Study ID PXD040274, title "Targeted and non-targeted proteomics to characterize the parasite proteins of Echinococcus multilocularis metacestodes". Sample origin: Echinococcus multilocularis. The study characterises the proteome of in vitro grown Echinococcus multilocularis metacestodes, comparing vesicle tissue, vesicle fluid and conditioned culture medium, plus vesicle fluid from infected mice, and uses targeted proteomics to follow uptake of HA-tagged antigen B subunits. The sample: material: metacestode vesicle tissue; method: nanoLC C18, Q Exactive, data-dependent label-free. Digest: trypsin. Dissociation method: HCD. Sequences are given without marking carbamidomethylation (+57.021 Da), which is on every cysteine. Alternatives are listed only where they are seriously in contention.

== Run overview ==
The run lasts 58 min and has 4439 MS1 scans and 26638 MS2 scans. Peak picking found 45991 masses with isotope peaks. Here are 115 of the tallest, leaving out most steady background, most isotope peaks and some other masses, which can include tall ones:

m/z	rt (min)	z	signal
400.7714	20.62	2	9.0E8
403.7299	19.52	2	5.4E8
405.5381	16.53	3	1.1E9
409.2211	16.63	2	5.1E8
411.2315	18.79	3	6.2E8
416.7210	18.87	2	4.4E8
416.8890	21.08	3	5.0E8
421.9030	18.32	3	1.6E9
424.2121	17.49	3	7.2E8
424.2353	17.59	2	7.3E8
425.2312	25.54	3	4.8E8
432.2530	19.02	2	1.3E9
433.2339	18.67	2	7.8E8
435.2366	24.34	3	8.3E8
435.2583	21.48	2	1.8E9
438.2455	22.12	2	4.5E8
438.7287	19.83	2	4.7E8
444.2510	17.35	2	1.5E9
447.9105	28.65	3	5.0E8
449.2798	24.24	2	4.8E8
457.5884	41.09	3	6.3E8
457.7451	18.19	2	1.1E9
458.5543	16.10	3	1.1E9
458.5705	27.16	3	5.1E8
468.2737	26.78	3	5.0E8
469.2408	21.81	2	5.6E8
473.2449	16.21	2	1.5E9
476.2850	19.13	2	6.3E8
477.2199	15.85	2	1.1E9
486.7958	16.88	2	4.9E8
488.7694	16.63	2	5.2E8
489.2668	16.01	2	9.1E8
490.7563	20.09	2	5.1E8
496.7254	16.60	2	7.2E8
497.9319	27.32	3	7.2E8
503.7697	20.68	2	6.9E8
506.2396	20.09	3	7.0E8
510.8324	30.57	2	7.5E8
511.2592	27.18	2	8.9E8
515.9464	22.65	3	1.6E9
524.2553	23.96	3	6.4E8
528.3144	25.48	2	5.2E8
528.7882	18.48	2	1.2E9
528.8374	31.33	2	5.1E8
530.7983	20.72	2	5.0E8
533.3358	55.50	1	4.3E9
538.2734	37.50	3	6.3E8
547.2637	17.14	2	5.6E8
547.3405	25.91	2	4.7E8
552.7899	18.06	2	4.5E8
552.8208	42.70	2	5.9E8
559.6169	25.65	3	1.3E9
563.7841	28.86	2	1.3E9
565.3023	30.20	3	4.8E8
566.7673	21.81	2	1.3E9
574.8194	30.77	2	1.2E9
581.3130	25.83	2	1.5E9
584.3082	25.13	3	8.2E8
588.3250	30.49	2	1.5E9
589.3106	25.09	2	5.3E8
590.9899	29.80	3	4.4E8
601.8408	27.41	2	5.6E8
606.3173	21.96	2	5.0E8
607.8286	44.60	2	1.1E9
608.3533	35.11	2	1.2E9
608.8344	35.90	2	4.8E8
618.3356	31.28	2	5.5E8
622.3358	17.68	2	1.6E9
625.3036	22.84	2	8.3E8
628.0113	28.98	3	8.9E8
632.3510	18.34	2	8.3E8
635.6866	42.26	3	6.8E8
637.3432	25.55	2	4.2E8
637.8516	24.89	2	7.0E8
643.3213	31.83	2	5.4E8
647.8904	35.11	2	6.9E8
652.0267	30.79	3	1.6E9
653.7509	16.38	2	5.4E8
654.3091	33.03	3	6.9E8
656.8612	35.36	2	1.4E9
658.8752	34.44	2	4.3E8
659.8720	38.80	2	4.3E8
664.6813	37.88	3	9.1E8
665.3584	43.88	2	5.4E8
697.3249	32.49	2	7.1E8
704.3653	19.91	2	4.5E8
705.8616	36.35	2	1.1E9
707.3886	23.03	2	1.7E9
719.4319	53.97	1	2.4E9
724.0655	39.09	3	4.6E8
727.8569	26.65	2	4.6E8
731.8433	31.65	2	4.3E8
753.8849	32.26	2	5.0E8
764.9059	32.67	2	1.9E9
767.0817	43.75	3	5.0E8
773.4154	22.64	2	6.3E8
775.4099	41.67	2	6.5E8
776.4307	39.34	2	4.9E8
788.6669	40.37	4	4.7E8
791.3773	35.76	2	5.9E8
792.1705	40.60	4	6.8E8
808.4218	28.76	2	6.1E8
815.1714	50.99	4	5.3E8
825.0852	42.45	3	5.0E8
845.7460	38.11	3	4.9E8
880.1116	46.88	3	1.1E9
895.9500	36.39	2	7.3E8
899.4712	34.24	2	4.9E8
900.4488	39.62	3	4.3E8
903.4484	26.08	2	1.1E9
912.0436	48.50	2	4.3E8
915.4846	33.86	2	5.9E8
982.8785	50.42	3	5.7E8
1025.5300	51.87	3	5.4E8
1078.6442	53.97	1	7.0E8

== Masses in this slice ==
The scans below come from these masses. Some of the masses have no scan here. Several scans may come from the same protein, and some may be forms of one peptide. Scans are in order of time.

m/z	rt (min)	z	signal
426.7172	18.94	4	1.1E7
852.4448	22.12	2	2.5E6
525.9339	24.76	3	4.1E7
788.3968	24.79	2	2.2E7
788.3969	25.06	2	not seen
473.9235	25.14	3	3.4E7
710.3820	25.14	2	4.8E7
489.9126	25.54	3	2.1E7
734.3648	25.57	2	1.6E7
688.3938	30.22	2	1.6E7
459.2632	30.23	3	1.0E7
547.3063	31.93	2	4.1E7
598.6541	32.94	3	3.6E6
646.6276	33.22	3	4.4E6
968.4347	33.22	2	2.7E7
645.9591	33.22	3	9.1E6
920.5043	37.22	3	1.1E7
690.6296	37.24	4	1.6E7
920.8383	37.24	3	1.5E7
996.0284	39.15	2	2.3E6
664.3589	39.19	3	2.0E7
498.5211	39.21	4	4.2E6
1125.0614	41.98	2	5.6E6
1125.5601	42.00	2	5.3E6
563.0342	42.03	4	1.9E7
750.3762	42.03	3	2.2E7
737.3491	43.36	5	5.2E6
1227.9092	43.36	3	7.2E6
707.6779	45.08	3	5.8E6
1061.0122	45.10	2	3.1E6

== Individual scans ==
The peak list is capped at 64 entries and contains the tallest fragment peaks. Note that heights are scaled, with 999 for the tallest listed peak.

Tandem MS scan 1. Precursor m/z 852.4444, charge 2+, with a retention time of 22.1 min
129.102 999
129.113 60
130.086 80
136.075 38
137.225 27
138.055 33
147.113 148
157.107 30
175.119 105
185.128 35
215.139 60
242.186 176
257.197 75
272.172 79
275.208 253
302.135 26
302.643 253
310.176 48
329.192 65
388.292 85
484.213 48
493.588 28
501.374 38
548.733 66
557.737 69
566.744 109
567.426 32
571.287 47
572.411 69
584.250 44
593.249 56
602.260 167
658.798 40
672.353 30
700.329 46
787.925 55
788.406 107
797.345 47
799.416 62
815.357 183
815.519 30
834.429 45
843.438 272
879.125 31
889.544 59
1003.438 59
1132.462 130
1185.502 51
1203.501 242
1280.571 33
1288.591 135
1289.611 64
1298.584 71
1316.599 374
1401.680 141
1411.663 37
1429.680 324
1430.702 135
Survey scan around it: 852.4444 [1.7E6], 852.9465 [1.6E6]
Assignments:
- 147.113: y1
- 275.208: y2
- 388.292: y3
- 501.374: y4
- 572.411: y5
- 889.544: y8
- 787.925: y14²⁺
- 571.287: b5
- 700.329: b6
- 815.357: b7
- 1003.438: b9
- 1132.462: b10
- 566.744: b10²⁺
- 1203.501: b11
- 602.260: b11²⁺
- 1316.599: b12
- 658.798: b12²⁺
- 1429.680: b13
- 129.102: y1-H2O
- 130.086: y1-NH3
- 257.197: y2-H2O
- 797.345: b7-H2O
- 557.737: b10-H2O²⁺
- 1185.502: b11-H2O
- 593.249: b11-H2O²⁺
- 1298.584: b12-H2O
- 1411.663: b13-H2O
- 215.139: a2
- 1401.680: a13
- 843.438: parent-H2O²⁺
- 185.128: internal AL
- 242.186: internal LK
- 302.135: internal TEA
- 129.113: imm(R)
Interpretation: ELGRDEDSTEALLKK 0.99

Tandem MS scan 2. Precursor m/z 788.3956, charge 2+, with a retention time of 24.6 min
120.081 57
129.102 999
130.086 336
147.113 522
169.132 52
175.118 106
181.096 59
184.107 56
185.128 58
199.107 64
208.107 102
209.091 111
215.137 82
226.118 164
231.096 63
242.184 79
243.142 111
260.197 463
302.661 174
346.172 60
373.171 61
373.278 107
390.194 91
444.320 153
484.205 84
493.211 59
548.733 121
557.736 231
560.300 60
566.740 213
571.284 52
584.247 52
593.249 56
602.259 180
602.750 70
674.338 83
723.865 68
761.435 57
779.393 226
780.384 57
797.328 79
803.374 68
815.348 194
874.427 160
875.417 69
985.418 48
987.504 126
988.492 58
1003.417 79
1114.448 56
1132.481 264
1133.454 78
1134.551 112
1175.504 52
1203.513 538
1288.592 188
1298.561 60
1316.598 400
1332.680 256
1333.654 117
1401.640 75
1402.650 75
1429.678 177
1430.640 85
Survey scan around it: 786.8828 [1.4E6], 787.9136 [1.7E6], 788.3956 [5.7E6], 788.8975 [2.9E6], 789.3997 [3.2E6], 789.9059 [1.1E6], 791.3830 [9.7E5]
Against scan 1, this peptide measures about 128.10 Da lighter. Shared peaks include scan 1's b9, b10, b10²⁺, b11, b11²⁺, b12, b13 and y1. Moved by the same mass, divided by the ion's charge: scan 1's y3 to 260.197 (y2 here), y4 to 373.278 (y3 here), y5 to 444.320 (y4 here), y8 to 761.435 (y7 here), y14²⁺ to 723.865 (y13²⁺ here).
Assignments:
- 147.113: y1
- 260.197: y2
- 373.278: y3
- 444.320: y4
- 761.435: y7
- 1333.654: y12
- 723.865: y13²⁺
- 571.284: b5
- 815.348: b7
- 1003.417: b9
- 1132.481: b10
- 566.740: b10²⁺
- 1203.513: b11
- 602.259: b11²⁺
- 1316.598: b12
- 1429.678: b13
- 129.102: y1-H2O
- 130.086: y1-NH3
- 242.184: y2-H2O
- 987.504: y9-H2O
- 988.492: y9-NH3
- 797.328: b7-H2O
- 985.418: b9-H2O
- 493.211: b9-H2O²⁺
- 1114.448: b10-H2O
- 557.736: b10-H2O²⁺
- 593.249: b11-H2O²⁺
- 215.137: a2
- 1288.592: a12
- 779.393: parent-H2O²⁺
- 185.128: internal AL
- 231.096: internal TE
Interpretation: ELGRDEDSTEALLK 0.99

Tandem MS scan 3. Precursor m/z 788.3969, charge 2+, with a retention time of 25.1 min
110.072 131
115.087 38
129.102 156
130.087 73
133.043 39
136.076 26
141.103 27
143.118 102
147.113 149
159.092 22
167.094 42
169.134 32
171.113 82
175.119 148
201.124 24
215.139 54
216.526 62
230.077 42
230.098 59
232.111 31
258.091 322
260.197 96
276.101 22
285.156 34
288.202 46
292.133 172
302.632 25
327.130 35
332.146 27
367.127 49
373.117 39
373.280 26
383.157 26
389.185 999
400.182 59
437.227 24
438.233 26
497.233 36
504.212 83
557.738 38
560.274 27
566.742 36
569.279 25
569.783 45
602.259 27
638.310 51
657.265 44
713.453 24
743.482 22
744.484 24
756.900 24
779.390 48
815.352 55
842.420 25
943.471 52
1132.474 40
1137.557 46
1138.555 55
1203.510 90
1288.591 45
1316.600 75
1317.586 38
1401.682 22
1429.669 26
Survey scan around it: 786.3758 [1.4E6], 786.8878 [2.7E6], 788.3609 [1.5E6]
The same precursor as scan 2 and at about the same time. The peaks in common include that scan's b10²⁺, b11, b11²⁺, b12, b13, y1, y2 and y3.
Assignments:
- 147.113: y1
- 260.197: y2
- 373.280: y3
- 815.352: b7
- 1132.474: b10
- 566.742: b10²⁺
- 1203.510: b11
- 602.259: b11²⁺
- 1316.600: b12
- 1429.669: b13
- 129.102: y1-H2O
- 130.087: y1-NH3
- 557.738: b10-H2O²⁺
- 215.139: a2
- 1401.682: a13
- 779.390: parent-H2O²⁺
Interpretation: ELGRDEDSTEALLK 0.90

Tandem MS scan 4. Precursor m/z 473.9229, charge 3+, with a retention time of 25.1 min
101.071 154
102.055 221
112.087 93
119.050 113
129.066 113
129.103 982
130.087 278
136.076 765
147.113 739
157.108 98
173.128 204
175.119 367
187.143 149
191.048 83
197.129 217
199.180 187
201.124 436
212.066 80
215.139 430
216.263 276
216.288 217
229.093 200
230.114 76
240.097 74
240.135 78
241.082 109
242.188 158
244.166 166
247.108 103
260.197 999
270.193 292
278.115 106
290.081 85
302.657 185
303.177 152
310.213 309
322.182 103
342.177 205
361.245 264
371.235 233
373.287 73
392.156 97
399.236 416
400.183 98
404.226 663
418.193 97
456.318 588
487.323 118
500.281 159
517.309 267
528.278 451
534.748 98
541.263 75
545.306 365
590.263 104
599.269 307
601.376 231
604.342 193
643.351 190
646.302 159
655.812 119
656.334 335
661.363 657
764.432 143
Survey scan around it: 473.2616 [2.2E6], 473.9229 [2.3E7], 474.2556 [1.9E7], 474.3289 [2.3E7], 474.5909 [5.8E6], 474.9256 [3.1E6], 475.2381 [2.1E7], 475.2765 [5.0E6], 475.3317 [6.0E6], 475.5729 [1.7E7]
Assignments:
- 147.113: y1
- 260.197: y2
- 187.143: y3²⁺
- 487.323: y4
- 244.166: y4²⁺
- 764.432: y6
- 270.193: b2
- 399.236: b3
- 528.278: b4
- 656.334: b5
- 129.103: y1-H2O
- 130.087: y1-NH3
- 242.188: y2-H2O
- 500.281: a4
- 342.177: internal NNL
- 392.156: internal YNN
- 101.071: imm(Q)
- 102.055: imm(E)
- 112.087: imm(R-NH3)
- 136.076: imm(Y)
Interpretation: RLEEQYNNLLK 0.99

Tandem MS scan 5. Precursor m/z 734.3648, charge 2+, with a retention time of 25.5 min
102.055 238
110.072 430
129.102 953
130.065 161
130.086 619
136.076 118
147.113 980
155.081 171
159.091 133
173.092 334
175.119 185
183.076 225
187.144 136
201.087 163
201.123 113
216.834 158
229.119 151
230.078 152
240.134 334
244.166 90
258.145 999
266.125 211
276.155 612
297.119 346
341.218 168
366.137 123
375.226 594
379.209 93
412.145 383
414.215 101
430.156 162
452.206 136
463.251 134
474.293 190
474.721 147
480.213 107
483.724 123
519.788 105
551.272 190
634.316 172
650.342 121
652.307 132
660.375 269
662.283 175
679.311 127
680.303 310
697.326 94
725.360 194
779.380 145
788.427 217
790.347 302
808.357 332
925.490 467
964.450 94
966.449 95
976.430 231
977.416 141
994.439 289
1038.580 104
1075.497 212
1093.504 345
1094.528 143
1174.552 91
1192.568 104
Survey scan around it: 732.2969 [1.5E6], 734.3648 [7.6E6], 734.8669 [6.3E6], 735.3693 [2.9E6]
Assignments:
- 147.113: y1
- 276.155: y2
- 375.226: y3
- 474.293: y4
- 660.375: y5
- 788.427: y6
- 925.490: y7
- 463.251: y7²⁺
- 1038.580: y8
- 519.788: y8²⁺
- 634.316: y10²⁺
- 201.087: b2
- 430.156: b4
- 680.303: b6
- 808.357: b7
- 994.439: b8
- 1093.504: b9
- 1192.568: b10
- 129.102: y1-H2O
- 130.086: y1-NH3
- 258.145: y2-H2O
- 183.076: b2-H2O
- 297.119: b3-H2O
- 412.145: b4-H2O
- 662.283: b6-H2O
- 790.347: b7-H2O
- 976.430: b8-H2O
- 977.416: b8-NH3
- 1075.497: b9-H2O
- 1174.552: b10-H2O
- 652.307: b11-H2O²⁺
- 102.055: a1
- 173.092: a2
- 966.449: a8
- 725.360: parent-H2O²⁺
- 201.123: internal DL-CO
- 229.119: internal DL
- 230.078: internal ND
- 266.125: internal HQ
- 379.209: internal LHQ
- 414.215: internal QWV
- 452.206: internal HQW
- 551.272: internal HQWV
- 110.072: imm(H)
- 159.091: imm(W)
Interpretation: EANDLHQWVVEK 0.99

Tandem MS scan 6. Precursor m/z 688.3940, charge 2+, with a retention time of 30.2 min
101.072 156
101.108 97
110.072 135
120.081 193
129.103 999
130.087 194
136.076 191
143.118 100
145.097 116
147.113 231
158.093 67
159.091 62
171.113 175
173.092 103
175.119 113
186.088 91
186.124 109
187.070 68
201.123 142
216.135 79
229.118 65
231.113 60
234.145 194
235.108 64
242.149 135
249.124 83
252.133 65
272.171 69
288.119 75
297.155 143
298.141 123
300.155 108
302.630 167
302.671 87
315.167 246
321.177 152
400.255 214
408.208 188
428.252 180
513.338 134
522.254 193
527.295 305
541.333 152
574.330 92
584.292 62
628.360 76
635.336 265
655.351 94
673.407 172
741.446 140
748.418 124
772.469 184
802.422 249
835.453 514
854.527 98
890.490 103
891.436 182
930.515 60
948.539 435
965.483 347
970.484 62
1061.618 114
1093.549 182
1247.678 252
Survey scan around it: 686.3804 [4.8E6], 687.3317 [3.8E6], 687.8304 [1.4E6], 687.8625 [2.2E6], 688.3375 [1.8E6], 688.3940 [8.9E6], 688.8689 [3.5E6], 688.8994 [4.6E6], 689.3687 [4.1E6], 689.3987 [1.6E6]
Assignments:
- 147.113: y1
- 234.145: y2
- 321.177: y3
- 408.208: y4
- 522.254: y5
- 635.336: y6
- 748.418: y7
- 835.453: y8
- 948.539: y9
- 1061.618: y10
- 1247.678: y12
- 186.124: b2
- 315.167: b3
- 428.252: b4
- 541.333: b5
- 628.360: b6
- 741.446: b7
- 854.527: b8
- 129.103: y1-H2O
- 130.087: y1-NH3
- 216.135: y2-H2O
- 930.515: y9-H2O
- 297.155: b3-H2O
- 298.141: b3-NH3
- 101.108: a1
- 400.255: a4
- 513.338: a5
- 187.070: internal GE
- 201.123: internal LS
- 300.155: internal GEI
Interpretation: KGEILSLLNSSSK 0.99
Another precursor seems to contribute: VAIQYFQPSAPR (2+, m/z 688.87): b2 171.113, y1 175.119, y2 272.171, y5 527.295, y6 655.351, y7 802.422, y8 965.483

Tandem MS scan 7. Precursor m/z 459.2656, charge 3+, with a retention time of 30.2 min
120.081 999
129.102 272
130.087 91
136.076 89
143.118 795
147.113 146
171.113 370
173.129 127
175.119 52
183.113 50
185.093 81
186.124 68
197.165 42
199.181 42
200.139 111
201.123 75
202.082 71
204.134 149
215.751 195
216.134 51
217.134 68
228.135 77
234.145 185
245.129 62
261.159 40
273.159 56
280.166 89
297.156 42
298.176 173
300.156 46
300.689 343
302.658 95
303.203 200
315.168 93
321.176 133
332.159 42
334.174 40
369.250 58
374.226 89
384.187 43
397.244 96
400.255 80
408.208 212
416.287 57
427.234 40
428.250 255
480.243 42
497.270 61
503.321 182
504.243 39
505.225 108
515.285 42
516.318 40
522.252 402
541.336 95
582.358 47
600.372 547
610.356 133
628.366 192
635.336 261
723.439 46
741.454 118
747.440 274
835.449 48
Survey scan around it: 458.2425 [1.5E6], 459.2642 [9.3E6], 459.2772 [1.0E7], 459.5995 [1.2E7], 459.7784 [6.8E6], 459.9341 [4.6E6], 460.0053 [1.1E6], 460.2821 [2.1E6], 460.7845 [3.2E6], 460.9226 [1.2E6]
The same neutral mass as scan 6, in a different charge state and at about the same time. Recurring here: that scan's b7, y1, y2, y3, y4, y5, y6 and y8.
Assignments:
- 147.113: y1
- 234.145: y2
- 321.176: y3
- 408.208: y4
- 522.252: y5
- 635.336: y6
- 835.449: y8
- 186.124: b2
- 315.168: b3
- 428.250: b4
- 541.336: b5
- 628.366: b6
- 741.454: b7
- 129.102: y1-H2O
- 130.087: y1-NH3
- 216.134: y2-H2O
- 504.243: y5-H2O
- 505.225: y5-NH3
- 297.156: b3-H2O
- 610.356: b6-H2O
- 723.439: b7-H2O
- 400.255: a4
- 600.372: a6
- 300.156: internal GEI
Interpretation: KGEILSLLNSSSK 0.99

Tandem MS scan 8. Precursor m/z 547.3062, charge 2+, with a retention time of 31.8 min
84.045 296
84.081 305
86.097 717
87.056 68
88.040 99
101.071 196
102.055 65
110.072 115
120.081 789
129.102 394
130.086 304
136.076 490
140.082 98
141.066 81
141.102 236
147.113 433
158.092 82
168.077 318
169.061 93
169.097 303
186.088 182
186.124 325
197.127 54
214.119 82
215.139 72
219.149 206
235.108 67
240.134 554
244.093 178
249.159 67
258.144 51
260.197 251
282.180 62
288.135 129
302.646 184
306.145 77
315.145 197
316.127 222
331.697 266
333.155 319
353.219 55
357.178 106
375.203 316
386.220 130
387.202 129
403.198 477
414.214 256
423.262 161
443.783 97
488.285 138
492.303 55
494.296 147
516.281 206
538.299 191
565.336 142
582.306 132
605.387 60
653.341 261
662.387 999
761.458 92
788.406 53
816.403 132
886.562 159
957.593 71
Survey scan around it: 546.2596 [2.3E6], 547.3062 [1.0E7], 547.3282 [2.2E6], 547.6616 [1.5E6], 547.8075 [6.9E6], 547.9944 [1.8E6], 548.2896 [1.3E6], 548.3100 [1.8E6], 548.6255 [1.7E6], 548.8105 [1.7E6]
Assignments:
- 147.113: y1
- 260.197: y2
- 423.262: y3
- 494.296: y4
- 565.336: y5
- 662.387: y6
- 331.697: y6²⁺
- 761.458: y7
- 186.088: b2
- 333.155: b3
- 129.102: y1-H2O
- 130.086: y1-NH3
- 168.077: b2-H2O
- 169.061: b2-NH3
- 315.145: b3-H2O
- 316.127: b3-NH3
- 414.214: b4-H2O
- 582.306: b6-H2O
- 653.341: b7-H2O
- 816.403: b8-H2O
- 101.071: a1
- 158.092: a2
- 538.299: parent-H2O²⁺
- 141.102: internal PA-CO
- 169.097: internal PA
- 197.127: internal VP
- 235.108: internal AY
- 240.134: internal PAA
- 306.145: internal AAY
- 403.198: internal PAAY
- 516.281: internal PAAYL
- 84.045: imm(Q-NH3)
- 84.081: imm(K-NH3)
- 86.097: imm(L/I)
- 120.081: imm(F)
- 136.076: imm(Y)
Interpretation: QGFVPAAYLK 0.99

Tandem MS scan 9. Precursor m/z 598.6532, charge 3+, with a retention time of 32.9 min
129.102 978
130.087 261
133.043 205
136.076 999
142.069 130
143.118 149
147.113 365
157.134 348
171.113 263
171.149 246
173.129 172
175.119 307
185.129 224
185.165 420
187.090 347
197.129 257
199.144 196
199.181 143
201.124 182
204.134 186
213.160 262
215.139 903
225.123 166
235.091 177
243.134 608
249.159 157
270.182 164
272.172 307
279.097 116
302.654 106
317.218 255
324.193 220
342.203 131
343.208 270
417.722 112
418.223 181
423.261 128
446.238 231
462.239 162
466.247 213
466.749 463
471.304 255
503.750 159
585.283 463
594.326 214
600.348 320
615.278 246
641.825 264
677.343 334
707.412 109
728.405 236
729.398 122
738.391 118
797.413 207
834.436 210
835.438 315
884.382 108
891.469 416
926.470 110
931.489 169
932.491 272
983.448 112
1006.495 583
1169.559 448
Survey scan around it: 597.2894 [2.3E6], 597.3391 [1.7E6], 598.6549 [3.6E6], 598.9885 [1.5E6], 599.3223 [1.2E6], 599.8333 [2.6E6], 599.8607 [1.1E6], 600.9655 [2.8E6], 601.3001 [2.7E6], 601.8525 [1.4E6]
Assignments:
- 175.119: y1
- 272.172: y2
- 343.208: y3
- 471.304: y4
- 600.348: y5
- 728.405: y6
- 891.469: y7
- 446.238: y7²⁺
- 1006.495: y8
- 503.750: y8²⁺
- 1169.559: y9
- 585.283: y9²⁺
- 641.825: y10²⁺
- 677.343: y11²⁺
- 243.134: b2
- 342.203: b3
- 225.123: b2-H2O
- 324.193: b3-H2O
- 423.261: b4-H2O
- 215.139: a2
- 143.118: internal VA-CO
- 157.134: internal AL-CO
- 171.113: internal VA
- 171.149: internal VV-CO
- 185.129: internal AL
- 185.165: internal LV-CO
- 199.144: internal VV
- 213.160: internal LV
- 270.182: internal VVA
- 279.097: internal YD
- 136.076: imm(Y)
Interpretation: ELVVALYDYQEKAPR 0.99

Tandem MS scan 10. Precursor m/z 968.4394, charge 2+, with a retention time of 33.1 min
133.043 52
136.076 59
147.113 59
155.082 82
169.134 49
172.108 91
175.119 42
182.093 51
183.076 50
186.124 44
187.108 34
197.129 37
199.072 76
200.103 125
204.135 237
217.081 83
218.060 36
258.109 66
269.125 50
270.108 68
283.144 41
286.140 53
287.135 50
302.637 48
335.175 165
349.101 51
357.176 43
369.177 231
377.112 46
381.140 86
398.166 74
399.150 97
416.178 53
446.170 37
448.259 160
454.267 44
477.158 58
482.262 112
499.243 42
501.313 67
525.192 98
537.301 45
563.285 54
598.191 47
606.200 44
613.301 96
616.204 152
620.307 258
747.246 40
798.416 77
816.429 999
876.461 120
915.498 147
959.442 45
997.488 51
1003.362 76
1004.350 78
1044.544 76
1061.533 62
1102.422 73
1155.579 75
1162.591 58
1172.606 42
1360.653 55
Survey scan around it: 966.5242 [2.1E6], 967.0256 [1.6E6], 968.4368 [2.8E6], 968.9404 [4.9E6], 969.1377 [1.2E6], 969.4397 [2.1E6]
Assignments:
- 147.113: y1
- 204.135: y2
- 335.175: y3
- 448.259: y4
- 563.285: y5
- 620.307: y6
- 816.429: y8
- 915.498: y9
- 1044.544: y10
- 1172.606: y11
- 1360.653: y13
- 200.103: b2
- 287.135: b3
- 416.178: b4
- 186.124: y2-H2O
- 187.108: y2-NH3
- 798.416: y8-H2O
- 1155.579: y11-NH3
- 182.093: b2-H2O
- 183.076: b2-NH3
- 269.125: b3-H2O
- 270.108: b3-NH3
- 398.166: b4-H2O
- 399.150: b4-NH3
- 616.204: b6-NH3
- 747.246: b7-NH3
- 1003.362: b9-H2O
- 1004.350: b9-NH3
- 1102.422: b10-H2O
- 172.108: a2
- 169.134: internal VP-CO
- 197.129: internal VP
- 199.072: internal SE-H2O
- 217.081: internal SE
- 218.060: internal CG
- 258.109: internal QE
- 286.140: internal GDL
- 349.101: internal CGM
- 357.176: internal QEV
- 369.177: internal PVGD
- 377.112: internal SEC
- 446.170: internal GMQE
- 477.158: internal CGMQ
- 482.262: internal PVGDL
- 613.301: internal PVGDLM
- 133.043: imm(C(cam))
Interpretation: QASECGMQEVPVGDLMGK 0.99

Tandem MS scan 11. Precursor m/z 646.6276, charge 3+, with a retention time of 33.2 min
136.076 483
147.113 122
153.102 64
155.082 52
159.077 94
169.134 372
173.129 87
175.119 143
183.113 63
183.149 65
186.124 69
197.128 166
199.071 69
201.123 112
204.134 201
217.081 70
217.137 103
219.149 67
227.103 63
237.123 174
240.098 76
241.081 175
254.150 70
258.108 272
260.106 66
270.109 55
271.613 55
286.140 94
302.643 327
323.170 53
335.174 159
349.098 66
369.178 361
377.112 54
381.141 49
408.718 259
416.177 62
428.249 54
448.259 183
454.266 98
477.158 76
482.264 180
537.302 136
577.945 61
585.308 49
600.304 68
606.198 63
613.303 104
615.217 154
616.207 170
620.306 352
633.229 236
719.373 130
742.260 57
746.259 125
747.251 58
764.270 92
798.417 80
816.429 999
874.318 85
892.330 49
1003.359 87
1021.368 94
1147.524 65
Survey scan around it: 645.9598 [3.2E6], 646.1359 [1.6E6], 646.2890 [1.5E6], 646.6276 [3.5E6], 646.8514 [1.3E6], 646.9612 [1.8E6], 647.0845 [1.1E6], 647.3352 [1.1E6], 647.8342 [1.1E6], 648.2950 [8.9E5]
Assignments:
- 147.113: y1
- 204.134: y2
- 335.174: y3
- 448.259: y4
- 620.306: y6
- 719.373: y7
- 816.429: y8
- 408.718: y8²⁺
- 416.177: b4
- 633.229: b6
- 764.270: b7
- 892.330: b8
- 1021.368: b9
- 186.124: y2-H2O
- 798.417: y8-H2O
- 270.109: b3-NH3
- 615.217: b6-H2O
- 616.207: b6-NH3
- 746.259: b7-H2O
- 874.318: b8-H2O
- 1003.359: b9-H2O
- 159.077: internal AS
- 169.134: internal VP-CO
- 197.128: internal VP
- 199.071: internal SE-H2O
- 217.081: internal SE
- 240.098: internal QE-H2O
- 254.150: internal PVG
- 258.108: internal QE
- 260.106: internal MQ
- 286.140: internal GDL
- 349.098: internal CGM
- 369.178: internal PVGD
- 377.112: internal SEC
- 477.158: internal CGMQ
- 482.264: internal PVGDL
- 613.303: internal PVGDLM
Interpretation: QASECGMQEVPVGDLMGK as its M+2 isotope 0.99

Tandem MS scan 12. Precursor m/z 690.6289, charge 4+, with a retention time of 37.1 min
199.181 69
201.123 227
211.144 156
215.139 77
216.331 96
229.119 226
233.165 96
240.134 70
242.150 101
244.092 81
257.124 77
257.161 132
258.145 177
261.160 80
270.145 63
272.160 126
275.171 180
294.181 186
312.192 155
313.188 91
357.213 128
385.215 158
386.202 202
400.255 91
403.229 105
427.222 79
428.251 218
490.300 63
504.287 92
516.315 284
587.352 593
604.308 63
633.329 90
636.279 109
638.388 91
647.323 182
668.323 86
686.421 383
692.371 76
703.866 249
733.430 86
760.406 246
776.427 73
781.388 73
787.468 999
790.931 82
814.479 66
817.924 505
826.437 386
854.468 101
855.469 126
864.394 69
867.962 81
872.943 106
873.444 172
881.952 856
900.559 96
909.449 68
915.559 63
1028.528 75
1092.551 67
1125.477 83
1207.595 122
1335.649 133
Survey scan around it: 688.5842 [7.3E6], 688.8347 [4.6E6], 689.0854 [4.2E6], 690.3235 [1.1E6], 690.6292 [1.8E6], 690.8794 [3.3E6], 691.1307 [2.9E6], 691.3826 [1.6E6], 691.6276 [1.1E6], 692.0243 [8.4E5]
Assignments:
- 275.171: y2
- 403.229: y3
- 516.315: y4
- 587.352: y5
- 294.181: y5²⁺
- 686.421: y6
- 787.468: y7
- 900.559: y8
- 357.213: b3
- 428.251: b4
- 638.388: b6
- 854.468: b8
- 647.323: b12²⁺
- 703.866: b13²⁺
- 760.406: b14²⁺
- 817.924: b15²⁺
- 881.952: b16²⁺
- 257.161: y2-H2O
- 258.145: y2-NH3
- 386.202: y3-NH3
- 490.300: y9-H2O²⁺
- 872.943: b16-H2O²⁺
- 873.444: b16-NH3²⁺
- 400.255: a4
- 201.123: internal TV
- 211.144: internal PL
- 215.139: internal LT
- 229.119: internal ID
- 242.150: internal LQ
- 244.092: internal DQ
- 257.124: internal QQ
- 272.160: internal TVA
- 312.192: internal PLT
- 313.188: internal ALQ
- 427.222: internal PLTD
Interpretation: KIDAPLTDSQSHLLDQPLTVALQQK 0.99

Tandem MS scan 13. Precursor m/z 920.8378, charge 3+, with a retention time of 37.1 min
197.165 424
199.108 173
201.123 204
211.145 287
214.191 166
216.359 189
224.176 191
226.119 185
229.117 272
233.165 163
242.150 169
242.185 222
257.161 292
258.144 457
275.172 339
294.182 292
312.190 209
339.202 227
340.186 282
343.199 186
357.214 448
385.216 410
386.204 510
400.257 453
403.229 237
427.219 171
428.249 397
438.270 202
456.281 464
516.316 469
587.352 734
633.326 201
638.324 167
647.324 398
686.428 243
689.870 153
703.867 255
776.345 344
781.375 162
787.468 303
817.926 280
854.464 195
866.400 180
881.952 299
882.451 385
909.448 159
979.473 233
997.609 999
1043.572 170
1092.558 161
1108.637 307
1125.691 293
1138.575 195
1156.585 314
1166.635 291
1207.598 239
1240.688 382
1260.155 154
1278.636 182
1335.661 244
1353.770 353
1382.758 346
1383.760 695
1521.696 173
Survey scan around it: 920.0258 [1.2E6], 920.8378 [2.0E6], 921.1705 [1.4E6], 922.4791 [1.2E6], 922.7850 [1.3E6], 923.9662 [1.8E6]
Assignments:
- 275.172: y2
- 403.229: y3
- 516.316: y4
- 587.352: y5
- 294.182: y5²⁺
- 686.428: y6
- 787.468: y7
- 997.609: y9
- 1240.688: y11
- 1353.770: y12
- 1166.635: y21²⁺
- 242.185: b2
- 357.214: b3
- 428.249: b4
- 854.464: b8
- 1156.585: b11
- 647.324: b12²⁺
- 703.867: b13²⁺
- 817.926: b15²⁺
- 881.952: b16²⁺
- 257.161: y2-H2O
- 258.144: y2-NH3
- 386.204: y3-NH3
- 1108.637: y10-NH3
- 224.176: b2-H2O
- 339.202: b3-H2O
- 340.186: b3-NH3
- 1138.575: b11-H2O
- 638.324: b12-H2O²⁺
- 214.191: a2
- 400.257: a4
- 201.123: internal TV
- 211.145: internal PL
- 226.119: internal QP
- 229.117: internal ID
- 242.150: internal LQ
- 312.190: internal PLT
- 427.219: internal PLTD
- 882.451: b16²⁺ isotope
Interpretation: KIDAPLTDSQSHLLDQPLTVALQQK as its M+1 isotope 0.99

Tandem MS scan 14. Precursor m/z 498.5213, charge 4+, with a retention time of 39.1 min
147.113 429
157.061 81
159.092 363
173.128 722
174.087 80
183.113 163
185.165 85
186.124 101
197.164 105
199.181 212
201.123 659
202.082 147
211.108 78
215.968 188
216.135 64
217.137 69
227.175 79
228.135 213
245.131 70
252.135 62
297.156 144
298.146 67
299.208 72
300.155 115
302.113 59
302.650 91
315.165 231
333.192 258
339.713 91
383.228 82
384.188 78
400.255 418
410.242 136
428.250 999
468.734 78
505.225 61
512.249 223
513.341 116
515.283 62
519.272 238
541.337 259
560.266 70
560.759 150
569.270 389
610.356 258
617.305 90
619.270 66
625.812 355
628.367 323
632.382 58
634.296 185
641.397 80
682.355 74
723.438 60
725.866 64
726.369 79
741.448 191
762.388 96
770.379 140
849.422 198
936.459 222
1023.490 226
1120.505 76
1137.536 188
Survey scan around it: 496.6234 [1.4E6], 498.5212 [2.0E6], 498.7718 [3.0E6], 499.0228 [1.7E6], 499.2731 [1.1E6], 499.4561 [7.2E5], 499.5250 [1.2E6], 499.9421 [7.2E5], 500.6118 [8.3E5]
Against scan 7, the neutral mass is about 615.28 Da heavier. Recurring here: that scan's b2, b3, b4, b5, b6, b7 and y1. Shifted by that mass: that scan's y2 to 849.422 (y6 here), y3 to 936.459 (y7 here), y4 to 1023.490 (y8 here), y5 to 1137.536 (y9 here).
Assignments:
- 147.113: y1
- 333.192: y2
- 519.272: y3
- 634.296: y4
- 762.388: y5
- 849.422: y6
- 936.459: y7
- 468.734: y7²⁺
- 1023.490: y8
- 512.249: y8²⁺
- 1137.536: y9
- 569.270: y9²⁺
- 625.812: y10²⁺
- 682.355: y11²⁺
- 725.866: y12²⁺
- 186.124: b2
- 315.165: b3
- 428.250: b4
- 541.337: b5
- 628.367: b6
- 741.448: b7
- 1120.505: y9-NH3
- 560.266: y9-H2O²⁺
- 560.759: y9-NH3²⁺
- 617.305: y10-NH3²⁺
- 297.156: b3-H2O
- 410.242: b4-H2O
- 610.356: b6-H2O
- 723.438: b7-H2O
- 400.255: a4
- 513.341: a5
- 173.128: internal LS-CO
- 174.087: internal NS-CO
- 183.113: internal LS-H2O
- 199.181: internal IL-CO
- 201.123: internal LS
- 202.082: internal NS
- 216.135: internal SK
- 227.175: internal IL
- 228.135: internal LN
- 300.155: internal GEI
- 302.113: internal DW
- 159.092: imm(W)
- 726.369: y12²⁺ isotope
Interpretation: KGEILSLLNSSSKDWWK 0.99

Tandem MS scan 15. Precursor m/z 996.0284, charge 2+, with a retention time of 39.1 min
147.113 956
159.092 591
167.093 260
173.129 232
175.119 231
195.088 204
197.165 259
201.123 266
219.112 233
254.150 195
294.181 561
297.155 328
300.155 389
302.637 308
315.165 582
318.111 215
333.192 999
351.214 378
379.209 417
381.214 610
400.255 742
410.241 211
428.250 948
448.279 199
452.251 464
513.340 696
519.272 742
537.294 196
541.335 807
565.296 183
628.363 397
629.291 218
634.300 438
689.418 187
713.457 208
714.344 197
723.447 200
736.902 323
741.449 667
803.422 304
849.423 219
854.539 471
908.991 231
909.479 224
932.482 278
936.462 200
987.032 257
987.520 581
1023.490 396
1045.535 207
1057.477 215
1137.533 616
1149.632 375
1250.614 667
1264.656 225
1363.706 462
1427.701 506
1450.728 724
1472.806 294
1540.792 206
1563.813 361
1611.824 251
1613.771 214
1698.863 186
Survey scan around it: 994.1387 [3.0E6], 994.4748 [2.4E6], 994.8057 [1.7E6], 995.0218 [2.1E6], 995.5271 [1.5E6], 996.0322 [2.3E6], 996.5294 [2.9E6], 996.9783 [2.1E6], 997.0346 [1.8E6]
Same neutral mass as scan 14, in a different charge state and at about the same time. Recurring here: that scan's y1, y2, y3, y4, y6, y7, y8 and y9.
Assignments:
- 147.113: y1
- 333.192: y2
- 519.272: y3
- 634.300: y4
- 849.423: y6
- 936.462: y7
- 1023.490: y8
- 1137.533: y9
- 1250.614: y10
- 1363.706: y11
- 1450.728: y12
- 1563.813: y13
- 315.165: b3
- 428.250: b4
- 541.335: b5
- 628.363: b6
- 741.449: b7
- 854.539: b8
- 1472.806: b14
- 736.902: b14²⁺
- 297.155: b3-H2O
- 410.241: b4-H2O
- 723.447: b7-H2O
- 400.255: a4
- 513.340: a5
- 713.457: a7
- 987.032: parent-H2O²⁺
- 987.520: parent-NH3²⁺
- 173.129: internal LS-CO
- 201.123: internal LS
- 300.155: internal GEI
- 159.092: imm(W)
Interpretation: KGEILSLLNSSSKDWWK 0.90

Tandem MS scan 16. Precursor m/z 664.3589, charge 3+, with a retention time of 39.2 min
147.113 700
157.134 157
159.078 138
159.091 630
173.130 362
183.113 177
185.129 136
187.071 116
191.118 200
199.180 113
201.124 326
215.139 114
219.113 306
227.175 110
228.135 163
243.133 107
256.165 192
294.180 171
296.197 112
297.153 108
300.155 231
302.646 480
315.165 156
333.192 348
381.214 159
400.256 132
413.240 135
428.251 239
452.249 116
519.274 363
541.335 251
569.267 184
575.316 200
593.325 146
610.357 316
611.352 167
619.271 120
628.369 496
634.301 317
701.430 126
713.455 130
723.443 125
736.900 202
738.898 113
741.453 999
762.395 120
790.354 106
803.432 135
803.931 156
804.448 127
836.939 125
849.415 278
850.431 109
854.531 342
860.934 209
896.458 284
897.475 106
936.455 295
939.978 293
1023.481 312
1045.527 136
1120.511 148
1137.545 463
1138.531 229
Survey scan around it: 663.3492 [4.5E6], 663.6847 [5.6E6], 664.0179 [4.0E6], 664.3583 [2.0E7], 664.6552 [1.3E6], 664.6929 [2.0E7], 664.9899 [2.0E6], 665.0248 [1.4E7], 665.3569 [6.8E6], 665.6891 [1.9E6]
Same neutral mass as scan 14, in a different charge state and at about the same time. The peaks in common include that scan's y3, y4, y5, y6, y7, y8, y9 and y9²⁺.
Assignments:
- 147.113: y1
- 333.192: y2
- 519.274: y3
- 634.301: y4
- 762.395: y5
- 849.415: y6
- 936.455: y7
- 1023.481: y8
- 1137.545: y9
- 569.267: y9²⁺
- 315.165: b3
- 428.251: b4
- 541.335: b5
- 628.369: b6
- 741.453: b7
- 854.531: b8
- 736.900: b14²⁺
- 1120.511: y9-NH3
- 297.153: b3-H2O
- 610.357: b6-H2O
- 611.352: b6-NH3
- 723.443: b7-H2O
- 400.256: a4
- 713.455: a7
- 159.078: internal GE-CO
- 173.130: internal LS-CO
- 183.113: internal LS-H2O
- 187.071: internal GE
- 199.180: internal IL-CO
- 201.124: internal LS
- 215.139: internal EI-CO
- 227.175: internal IL
- 228.135: internal LN
- 243.133: internal EI
- 300.155: internal GEI
- 413.240: internal GEIL
- 159.091: imm(W)
Interpretation: KGEILSLLNSSSKDWWK 0.99

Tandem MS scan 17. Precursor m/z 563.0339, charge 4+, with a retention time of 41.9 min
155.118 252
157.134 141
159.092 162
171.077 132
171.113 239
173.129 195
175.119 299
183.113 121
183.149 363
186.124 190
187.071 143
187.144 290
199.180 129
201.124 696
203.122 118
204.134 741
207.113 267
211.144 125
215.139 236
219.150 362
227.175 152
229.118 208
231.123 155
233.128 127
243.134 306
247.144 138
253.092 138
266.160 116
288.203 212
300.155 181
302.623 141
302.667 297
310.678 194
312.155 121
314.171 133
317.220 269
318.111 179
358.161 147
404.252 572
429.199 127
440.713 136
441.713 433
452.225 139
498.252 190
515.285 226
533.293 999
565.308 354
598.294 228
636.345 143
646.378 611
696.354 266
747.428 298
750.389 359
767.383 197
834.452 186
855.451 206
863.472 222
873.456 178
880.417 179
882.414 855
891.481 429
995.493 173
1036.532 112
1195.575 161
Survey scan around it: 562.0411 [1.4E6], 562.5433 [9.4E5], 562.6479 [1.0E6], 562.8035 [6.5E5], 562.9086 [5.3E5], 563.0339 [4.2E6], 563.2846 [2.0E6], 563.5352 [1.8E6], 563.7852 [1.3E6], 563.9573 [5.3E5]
Assignments:
- 204.134: y2
- 317.220: y3
- 404.252: y4
- 533.293: y5
- 646.378: y6
- 747.428: y7
- 834.452: y8
- 891.481: y9
- 266.160: b2
- 452.225: b4
- 565.308: b5
- 696.354: b6
- 767.383: b7
- 882.414: b8
- 441.713: b8²⁺
- 995.493: b9
- 498.252: b9²⁺
- 1195.575: b11
- 598.294: b11²⁺
- 186.124: y2-H2O
- 515.285: y5-H2O
- 873.456: y9-H2O
- 1036.532: y10-H2O
- 171.113: internal LG
- 173.129: internal SL-CO
- 183.113: internal SL-H2O
- 187.071: internal DA
- 187.144: internal TI-CO
- 201.124: internal SL
- 215.139: internal TI
- 229.118: internal DI
- 243.134: internal IE
- 253.092: internal HD
- 300.155: internal DAL
- 314.171: internal IEA
- 318.111: internal MAD
- 358.161: internal DIE
- 429.199: internal ADIE
Interpretation: KHDALMADIEAYGSTIESLGK 0.99

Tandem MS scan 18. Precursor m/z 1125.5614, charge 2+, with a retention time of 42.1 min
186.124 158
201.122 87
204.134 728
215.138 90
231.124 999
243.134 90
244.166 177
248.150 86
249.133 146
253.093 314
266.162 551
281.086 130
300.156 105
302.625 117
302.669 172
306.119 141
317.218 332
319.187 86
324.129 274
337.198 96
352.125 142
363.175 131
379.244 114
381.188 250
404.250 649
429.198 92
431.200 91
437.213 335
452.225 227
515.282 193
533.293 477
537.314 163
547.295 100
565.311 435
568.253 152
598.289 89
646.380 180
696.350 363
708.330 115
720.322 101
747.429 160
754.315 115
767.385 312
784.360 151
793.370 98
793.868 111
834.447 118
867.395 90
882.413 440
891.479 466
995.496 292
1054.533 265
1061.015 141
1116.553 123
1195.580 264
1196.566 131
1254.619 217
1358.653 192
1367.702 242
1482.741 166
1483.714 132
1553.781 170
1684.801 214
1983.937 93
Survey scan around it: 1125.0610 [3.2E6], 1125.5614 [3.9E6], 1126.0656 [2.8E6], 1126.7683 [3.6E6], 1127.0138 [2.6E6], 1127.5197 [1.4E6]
Assignments:
- 204.134: y2
- 317.218: y3
- 404.250: y4
- 533.293: y5
- 646.380: y6
- 747.429: y7
- 834.447: y8
- 891.479: y9
- 1054.533: y10
- 1254.619: y12
- 1367.702: y13
- 1482.741: y14
- 1553.781: y15
- 1684.801: y16
- 1983.937: y19
- 1061.015: y20²⁺
- 266.162: b2
- 381.188: b3
- 452.225: b4
- 565.311: b5
- 696.350: b6
- 767.385: b7
- 882.413: b8
- 995.496: b9
- 1195.580: b11
- 598.289: b11²⁺
- 1358.653: b12
- 708.330: b13²⁺
- 186.124: y2-H2O
- 515.282: y5-H2O
- 248.150: b2-H2O
- 249.133: b2-NH3
- 363.175: b3-H2O
- 547.295: b5-H2O
- 793.370: b15-H2O²⁺
- 793.868: b15-NH3²⁺
- 537.314: a5
- 1116.553: parent-NH3²⁺
- 201.122: internal SL
- 215.138: internal TI
- 243.134: internal IE
- 253.093: internal HD
- 300.156: internal DAL
- 324.129: internal HDA
- 429.198: internal ADIE
- 437.213: internal HDAL
Interpretation: KHDALMADIEAYGSTIESLGK as its M+1 isotope 0.99

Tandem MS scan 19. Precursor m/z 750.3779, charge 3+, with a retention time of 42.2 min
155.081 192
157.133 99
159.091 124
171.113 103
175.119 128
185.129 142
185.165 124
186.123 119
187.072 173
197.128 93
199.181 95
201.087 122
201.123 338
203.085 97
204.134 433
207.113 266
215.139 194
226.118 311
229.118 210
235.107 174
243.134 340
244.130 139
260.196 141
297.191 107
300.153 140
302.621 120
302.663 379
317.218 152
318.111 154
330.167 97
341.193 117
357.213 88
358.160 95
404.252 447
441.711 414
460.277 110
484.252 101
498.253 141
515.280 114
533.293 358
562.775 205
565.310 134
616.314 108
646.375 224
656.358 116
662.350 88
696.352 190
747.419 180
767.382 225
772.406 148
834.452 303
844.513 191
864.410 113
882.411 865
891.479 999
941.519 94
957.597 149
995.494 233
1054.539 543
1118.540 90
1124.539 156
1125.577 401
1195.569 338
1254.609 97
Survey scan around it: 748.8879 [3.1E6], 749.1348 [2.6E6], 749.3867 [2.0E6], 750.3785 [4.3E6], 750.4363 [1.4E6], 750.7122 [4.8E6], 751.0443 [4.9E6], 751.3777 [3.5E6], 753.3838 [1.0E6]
Same neutral mass as scan 17, in a different charge state and at about the same time. The peaks in common include scan 17's y2, y3, y4, y5, y6, y7, y8 and y9.
Assignments:
- 204.134: y2
- 317.218: y3
- 404.252: y4
- 533.293: y5
- 646.375: y6
- 747.419: y7
- 834.452: y8
- 891.479: y9
- 1054.539: y10
- 1125.577: y11
- 1254.609: y12
- 565.310: b5
- 696.352: b6
- 767.382: b7
- 882.411: b8
- 441.711: b8²⁺
- 995.494: b9
- 498.253: b9²⁺
- 1124.539: b10
- 562.775: b10²⁺
- 1195.569: b11
- 186.123: y2-H2O
- 515.280: y5-H2O
- 864.410: b8-H2O
- 157.133: internal AL-CO
- 171.113: internal LG
- 185.129: internal AL
- 187.072: internal DA
- 197.128: internal TI-H2O
- 201.087: internal EA
- 201.123: internal SL
- 203.085: internal MA
- 207.113: internal AY-CO
- 215.139: internal TI
- 229.118: internal DI
- 235.107: internal AY
- 243.134: internal IE
- 300.153: internal DAL
- 318.111: internal MAD
- 330.167: internal IES
- 358.160: internal DIE
Interpretation: KHDALMADIEAYGSTIESLGK 0.99

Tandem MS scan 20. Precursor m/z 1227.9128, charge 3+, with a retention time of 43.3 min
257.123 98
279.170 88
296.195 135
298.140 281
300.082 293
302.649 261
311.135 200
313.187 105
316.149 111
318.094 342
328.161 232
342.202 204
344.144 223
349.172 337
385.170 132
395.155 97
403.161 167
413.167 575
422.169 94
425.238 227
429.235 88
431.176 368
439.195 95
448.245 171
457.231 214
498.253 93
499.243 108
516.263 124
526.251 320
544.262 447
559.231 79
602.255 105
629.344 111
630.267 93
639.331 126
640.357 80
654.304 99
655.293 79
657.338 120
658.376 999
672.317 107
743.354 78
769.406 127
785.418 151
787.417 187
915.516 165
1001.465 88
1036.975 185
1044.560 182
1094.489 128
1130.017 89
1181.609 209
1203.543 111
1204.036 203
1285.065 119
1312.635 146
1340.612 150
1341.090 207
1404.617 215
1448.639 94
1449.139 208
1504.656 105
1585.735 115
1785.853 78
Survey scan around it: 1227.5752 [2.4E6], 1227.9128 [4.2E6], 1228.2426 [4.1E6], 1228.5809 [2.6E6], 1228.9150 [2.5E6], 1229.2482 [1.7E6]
Assignments:
- 349.172: y3
- 448.245: y4
- 658.376: y6
- 787.417: y7
- 915.516: y8
- 1044.560: y9
- 1181.609: y10
- 1312.635: y11
- 1785.853: y15
- 1001.465: y17²⁺
- 1036.975: y18²⁺
- 1094.489: y19²⁺
- 1130.017: y20²⁺
- 1203.543: y21²⁺
- 1285.065: y22²⁺
- 1448.639: y25²⁺
- 342.202: b3
- 457.231: b4
- 544.262: b5
- 657.338: b6
- 785.418: b7
- 640.357: y6-H2O
- 769.406: y7-H2O
- 1340.612: y23-NH3²⁺
- 1404.617: y24-NH3²⁺
- 526.251: b5-H2O
- 639.331: b6-H2O
- 429.235: a4
- 516.263: a5
- 257.123: internal QQ
- 298.140: internal DSL-H2O
- 300.082: internal DDS-H2O
- 313.187: internal LQA
- 316.149: internal DSL
- 318.094: internal DDS
- 328.161: internal QAQ
- 344.144: internal LDD
- 403.161: internal ESW
- 425.238: internal PLVD
- 431.176: internal LDDS
- 439.195: internal QYF
- 1204.036: y21²⁺ isotope
- 1449.139: y25²⁺ isotope
Interpretation: LLDDSLQAQQYFADASEAESWMHEKEPLVDSK as its M+1 isotope 0.95

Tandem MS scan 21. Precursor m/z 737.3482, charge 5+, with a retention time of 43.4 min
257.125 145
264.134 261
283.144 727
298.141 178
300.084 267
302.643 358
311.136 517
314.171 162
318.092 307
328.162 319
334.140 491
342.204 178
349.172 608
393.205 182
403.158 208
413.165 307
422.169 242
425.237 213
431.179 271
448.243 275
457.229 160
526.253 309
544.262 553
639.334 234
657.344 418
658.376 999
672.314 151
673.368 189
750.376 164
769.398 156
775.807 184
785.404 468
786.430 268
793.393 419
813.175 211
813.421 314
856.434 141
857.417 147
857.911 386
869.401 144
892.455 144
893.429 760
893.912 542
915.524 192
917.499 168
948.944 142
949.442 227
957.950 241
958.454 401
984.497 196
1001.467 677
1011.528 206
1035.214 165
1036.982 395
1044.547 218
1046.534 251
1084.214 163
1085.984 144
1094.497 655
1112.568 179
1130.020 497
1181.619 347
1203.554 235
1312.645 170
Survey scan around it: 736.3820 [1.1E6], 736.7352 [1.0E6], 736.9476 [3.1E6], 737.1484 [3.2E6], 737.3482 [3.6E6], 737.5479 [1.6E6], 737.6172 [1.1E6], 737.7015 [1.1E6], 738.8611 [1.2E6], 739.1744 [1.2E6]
Assignments:
- 349.172: y3
- 448.243: y4
- 658.376: y6
- 915.524: y8
- 1044.547: y9
- 1181.619: y10
- 1312.645: y11
- 793.393: y13²⁺
- 857.911: y14²⁺
- 893.429: y15²⁺
- 957.950: y16²⁺
- 1001.467: y17²⁺
- 1036.982: y18²⁺
- 1094.497: y19²⁺
- 1130.020: y20²⁺
- 1203.554: y21²⁺
- 342.204: b3
- 457.229: b4
- 544.262: b5
- 657.344: b6
- 785.404: b7
- 856.434: b8
- 984.497: b9
- 1112.568: b10
- 769.398: y7-H2O
- 948.944: y16-H2O²⁺
- 949.442: y16-NH3²⁺
- 1085.984: y19-NH3²⁺
- 526.253: b5-H2O
- 639.334: b6-H2O
- 257.125: internal QQ
- 300.084: internal DDS-H2O
- 318.092: internal DDS
- 328.162: internal QAQ
- 334.140: internal FAD
- 425.237: internal PLVD
- 431.179: internal LDDS
- 958.454: y16²⁺ isotope
Interpretation: LLDDSLQAQQYFADASEAESWMHEKEPLVDSK as its M+2 isotope 0.99

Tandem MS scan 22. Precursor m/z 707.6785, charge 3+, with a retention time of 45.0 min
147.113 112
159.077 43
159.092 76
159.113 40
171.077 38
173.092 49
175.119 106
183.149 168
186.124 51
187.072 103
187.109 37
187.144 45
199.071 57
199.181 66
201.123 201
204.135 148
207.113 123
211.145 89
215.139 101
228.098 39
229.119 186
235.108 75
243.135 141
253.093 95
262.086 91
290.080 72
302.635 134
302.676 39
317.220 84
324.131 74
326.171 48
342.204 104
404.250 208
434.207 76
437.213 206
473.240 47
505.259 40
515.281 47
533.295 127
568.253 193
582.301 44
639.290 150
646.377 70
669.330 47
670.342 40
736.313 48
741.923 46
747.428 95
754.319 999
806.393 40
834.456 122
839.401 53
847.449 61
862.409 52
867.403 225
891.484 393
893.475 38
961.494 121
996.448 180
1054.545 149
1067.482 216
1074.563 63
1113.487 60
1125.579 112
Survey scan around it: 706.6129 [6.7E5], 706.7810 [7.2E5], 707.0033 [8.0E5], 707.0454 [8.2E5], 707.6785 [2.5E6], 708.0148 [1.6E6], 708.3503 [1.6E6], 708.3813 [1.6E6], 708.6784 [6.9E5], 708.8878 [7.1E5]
Compared with scan 17, the neutral mass is about 128.09 Da lighter. Recurring here: scan 17's y2, y3, y4, y5, y6, y7, y8 and y9. Shifted by that mass: that scan's b4 to 324.131 (b3 here), b5 to 437.213 (b4 here), b6 to 568.253 (b5 here), b7 to 639.290 (b6 here), b8 to 754.319 (b7 here).
Assignments:
- 147.113: y1
- 204.135: y2
- 317.220: y3
- 159.113: y3²⁺
- 404.250: y4
- 533.295: y5
- 646.377: y6
- 747.428: y7
- 834.456: y8
- 891.484: y9
- 1054.545: y10
- 1125.579: y11
- 253.093: b2
- 324.131: b3
- 437.213: b4
- 568.253: b5
- 639.290: b6
- 754.319: b7
- 867.403: b8
- 434.207: b8²⁺
- 996.448: b9
- 1067.482: b10
- 186.124: y2-H2O
- 187.109: y2-NH3
- 515.281: y5-H2O
- 736.313: b7-H2O
- 159.077: internal DA-CO
- 187.072: internal DA
- 187.144: internal TI-CO
- 201.123: internal SL
- 207.113: internal AY-CO
- 215.139: internal TI
- 229.119: internal DI
- 235.108: internal AY
- 243.135: internal IE
Interpretation: HDALMADIEAYGSTIESLGK 0.99

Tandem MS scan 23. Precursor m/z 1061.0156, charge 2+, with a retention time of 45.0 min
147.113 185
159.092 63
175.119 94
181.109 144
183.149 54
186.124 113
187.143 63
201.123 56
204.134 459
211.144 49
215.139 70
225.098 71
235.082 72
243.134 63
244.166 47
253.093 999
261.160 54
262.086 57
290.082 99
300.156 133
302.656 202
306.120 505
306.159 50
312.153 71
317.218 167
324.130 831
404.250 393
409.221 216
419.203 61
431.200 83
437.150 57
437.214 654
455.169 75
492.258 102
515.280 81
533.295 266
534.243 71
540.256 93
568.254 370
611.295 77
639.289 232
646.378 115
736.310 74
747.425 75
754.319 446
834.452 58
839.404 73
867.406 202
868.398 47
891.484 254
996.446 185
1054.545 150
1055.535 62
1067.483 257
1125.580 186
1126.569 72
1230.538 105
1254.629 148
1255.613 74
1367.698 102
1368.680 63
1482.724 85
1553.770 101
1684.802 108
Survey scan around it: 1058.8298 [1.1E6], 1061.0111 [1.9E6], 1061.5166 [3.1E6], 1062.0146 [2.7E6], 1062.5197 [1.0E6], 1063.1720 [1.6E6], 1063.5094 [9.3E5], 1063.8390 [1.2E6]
The same neutral mass as scan 22, at another charge and at about the same time. Recurring here: that scan's y4, y5, y6, y7, y8, y9, y10 and y11.
Assignments:
- 147.113: y1
- 204.134: y2
- 317.218: y3
- 404.250: y4
- 533.295: y5
- 646.378: y6
- 747.425: y7
- 834.452: y8
- 891.484: y9
- 1054.545: y10
- 1125.580: y11
- 1254.629: y12
- 1367.698: y13
- 1482.724: y14
- 1553.770: y15
- 1684.802: y16
- 253.093: b2
- 324.130: b3
- 437.214: b4
- 568.254: b5
- 639.289: b6
- 754.319: b7
- 867.406: b8
- 996.446: b9
- 1067.483: b10
- 534.243: b10²⁺
- 1230.538: b11
- 186.124: y2-H2O
- 515.280: y5-H2O
- 235.082: b2-H2O
- 306.120: b3-H2O
- 419.203: b4-H2O
- 736.310: b7-H2O
- 225.098: a2
- 409.221: a4
- 611.295: a6
- 839.404: a8
- 187.143: internal TI-CO
- 201.123: internal SL
- 215.139: internal TI
- 243.134: internal IE
- 300.156: internal DAL
Interpretation: HDALMADIEAYGSTIESLGK 0.99

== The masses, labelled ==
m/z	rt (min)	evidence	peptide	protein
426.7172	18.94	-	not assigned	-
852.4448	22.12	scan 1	ELGRDEDSTEALLKK	Spectrin alpha actinin (A0A087VZH0)
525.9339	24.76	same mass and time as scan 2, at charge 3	ELGRDEDSTEALLK	Spectrin alpha actinin (A0A087VZH0)
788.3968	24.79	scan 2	ELGRDEDSTEALLK	Spectrin alpha actinin (A0A087VZH0)
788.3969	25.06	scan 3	ELGRDEDSTEALLK	Spectrin alpha actinin (A0A087VZH0)
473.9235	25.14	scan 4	RLEEQYNNLLK	Spectrin alpha actinin (A0A087VZH0)
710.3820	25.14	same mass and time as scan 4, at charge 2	RLEEQYNNLLK	Spectrin alpha actinin (A0A087VZH0)
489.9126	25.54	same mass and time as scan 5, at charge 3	EANDLHQWVVEK	Spectrin alpha actinin (A0A087VZH0)
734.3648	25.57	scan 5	EANDLHQWVVEK	Spectrin alpha actinin (A0A087VZH0)
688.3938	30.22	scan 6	KGEILSLLNSSSK	Spectrin alpha actinin (A0A087VZH0)
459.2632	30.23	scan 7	KGEILSLLNSSSK	Spectrin alpha actinin (A0A087VZH0)
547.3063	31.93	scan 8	QGFVPAAYLK	Spectrin alpha actinin (A0A087VZH0)
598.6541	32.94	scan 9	ELVVALYDYQEKAPR	Spectrin alpha actinin (A0A087VZH0)
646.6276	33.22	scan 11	QASECGMQEVPVGDLMGK as its M+2 isotope	Spectrin alpha actinin (A0A087VZH0)
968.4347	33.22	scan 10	QASECGMQEVPVGDLMGK	Spectrin alpha actinin (A0A087VZH0)
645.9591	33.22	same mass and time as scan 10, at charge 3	QASECGMQEVPVGDLMGK	Spectrin alpha actinin (A0A087VZH0)
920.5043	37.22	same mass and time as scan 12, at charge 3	KIDAPLTDSQSHLLDQPLTVALQQK	Spectrin alpha actinin (A0A087VZH0)
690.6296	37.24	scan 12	KIDAPLTDSQSHLLDQPLTVALQQK	Spectrin alpha actinin (A0A087VZH0)
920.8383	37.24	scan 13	KIDAPLTDSQSHLLDQPLTVALQQK as its M+1 isotope	Spectrin alpha actinin (A0A087VZH0)
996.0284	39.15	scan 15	KGEILSLLNSSSKDWWK	Spectrin alpha actinin (A0A087VZH0)
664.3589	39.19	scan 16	KGEILSLLNSSSKDWWK	Spectrin alpha actinin (A0A087VZH0)
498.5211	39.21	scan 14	KGEILSLLNSSSKDWWK	Spectrin alpha actinin (A0A087VZH0)
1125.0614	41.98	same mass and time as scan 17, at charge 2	KHDALMADIEAYGSTIESLGK	Spectrin alpha actinin (A0A087VZH0)
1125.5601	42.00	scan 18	KHDALMADIEAYGSTIESLGK as its M+1 isotope	Spectrin alpha actinin (A0A087VZH0)
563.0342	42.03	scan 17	KHDALMADIEAYGSTIESLGK	Spectrin alpha actinin (A0A087VZH0)
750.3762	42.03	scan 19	KHDALMADIEAYGSTIESLGK	Spectrin alpha actinin (A0A087VZH0)
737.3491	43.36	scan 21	LLDDSLQAQQYFADASEAESWMHEKEPLVDSK as its M+2 isotope	Spectrin alpha actinin (A0A087VZH0)
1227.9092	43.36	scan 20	LLDDSLQAQQYFADASEAESWMHEKEPLVDSK as its M+1 isotope	Spectrin alpha actinin (A0A087VZH0)
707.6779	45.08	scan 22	HDALMADIEAYGSTIESLGK	Spectrin alpha actinin (A0A087VZH0)
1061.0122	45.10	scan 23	HDALMADIEAYGSTIESLGK	Spectrin alpha actinin (A0A087VZH0)

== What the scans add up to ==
- Scans 1, 2, 3, 4, 5, 6, 7, 8, 9, 10, 11, 12, 13, 14, 15, 16, 17, 18, 19, 20, 21, 22 and 23: 13 peptides of Spectrin alpha actinin (EmuJ_000151600, A0A087VZH0). These scans cover residues 901-1000, 1006-1022, 1029-1074 and 1095-1106 of its 2430 residues.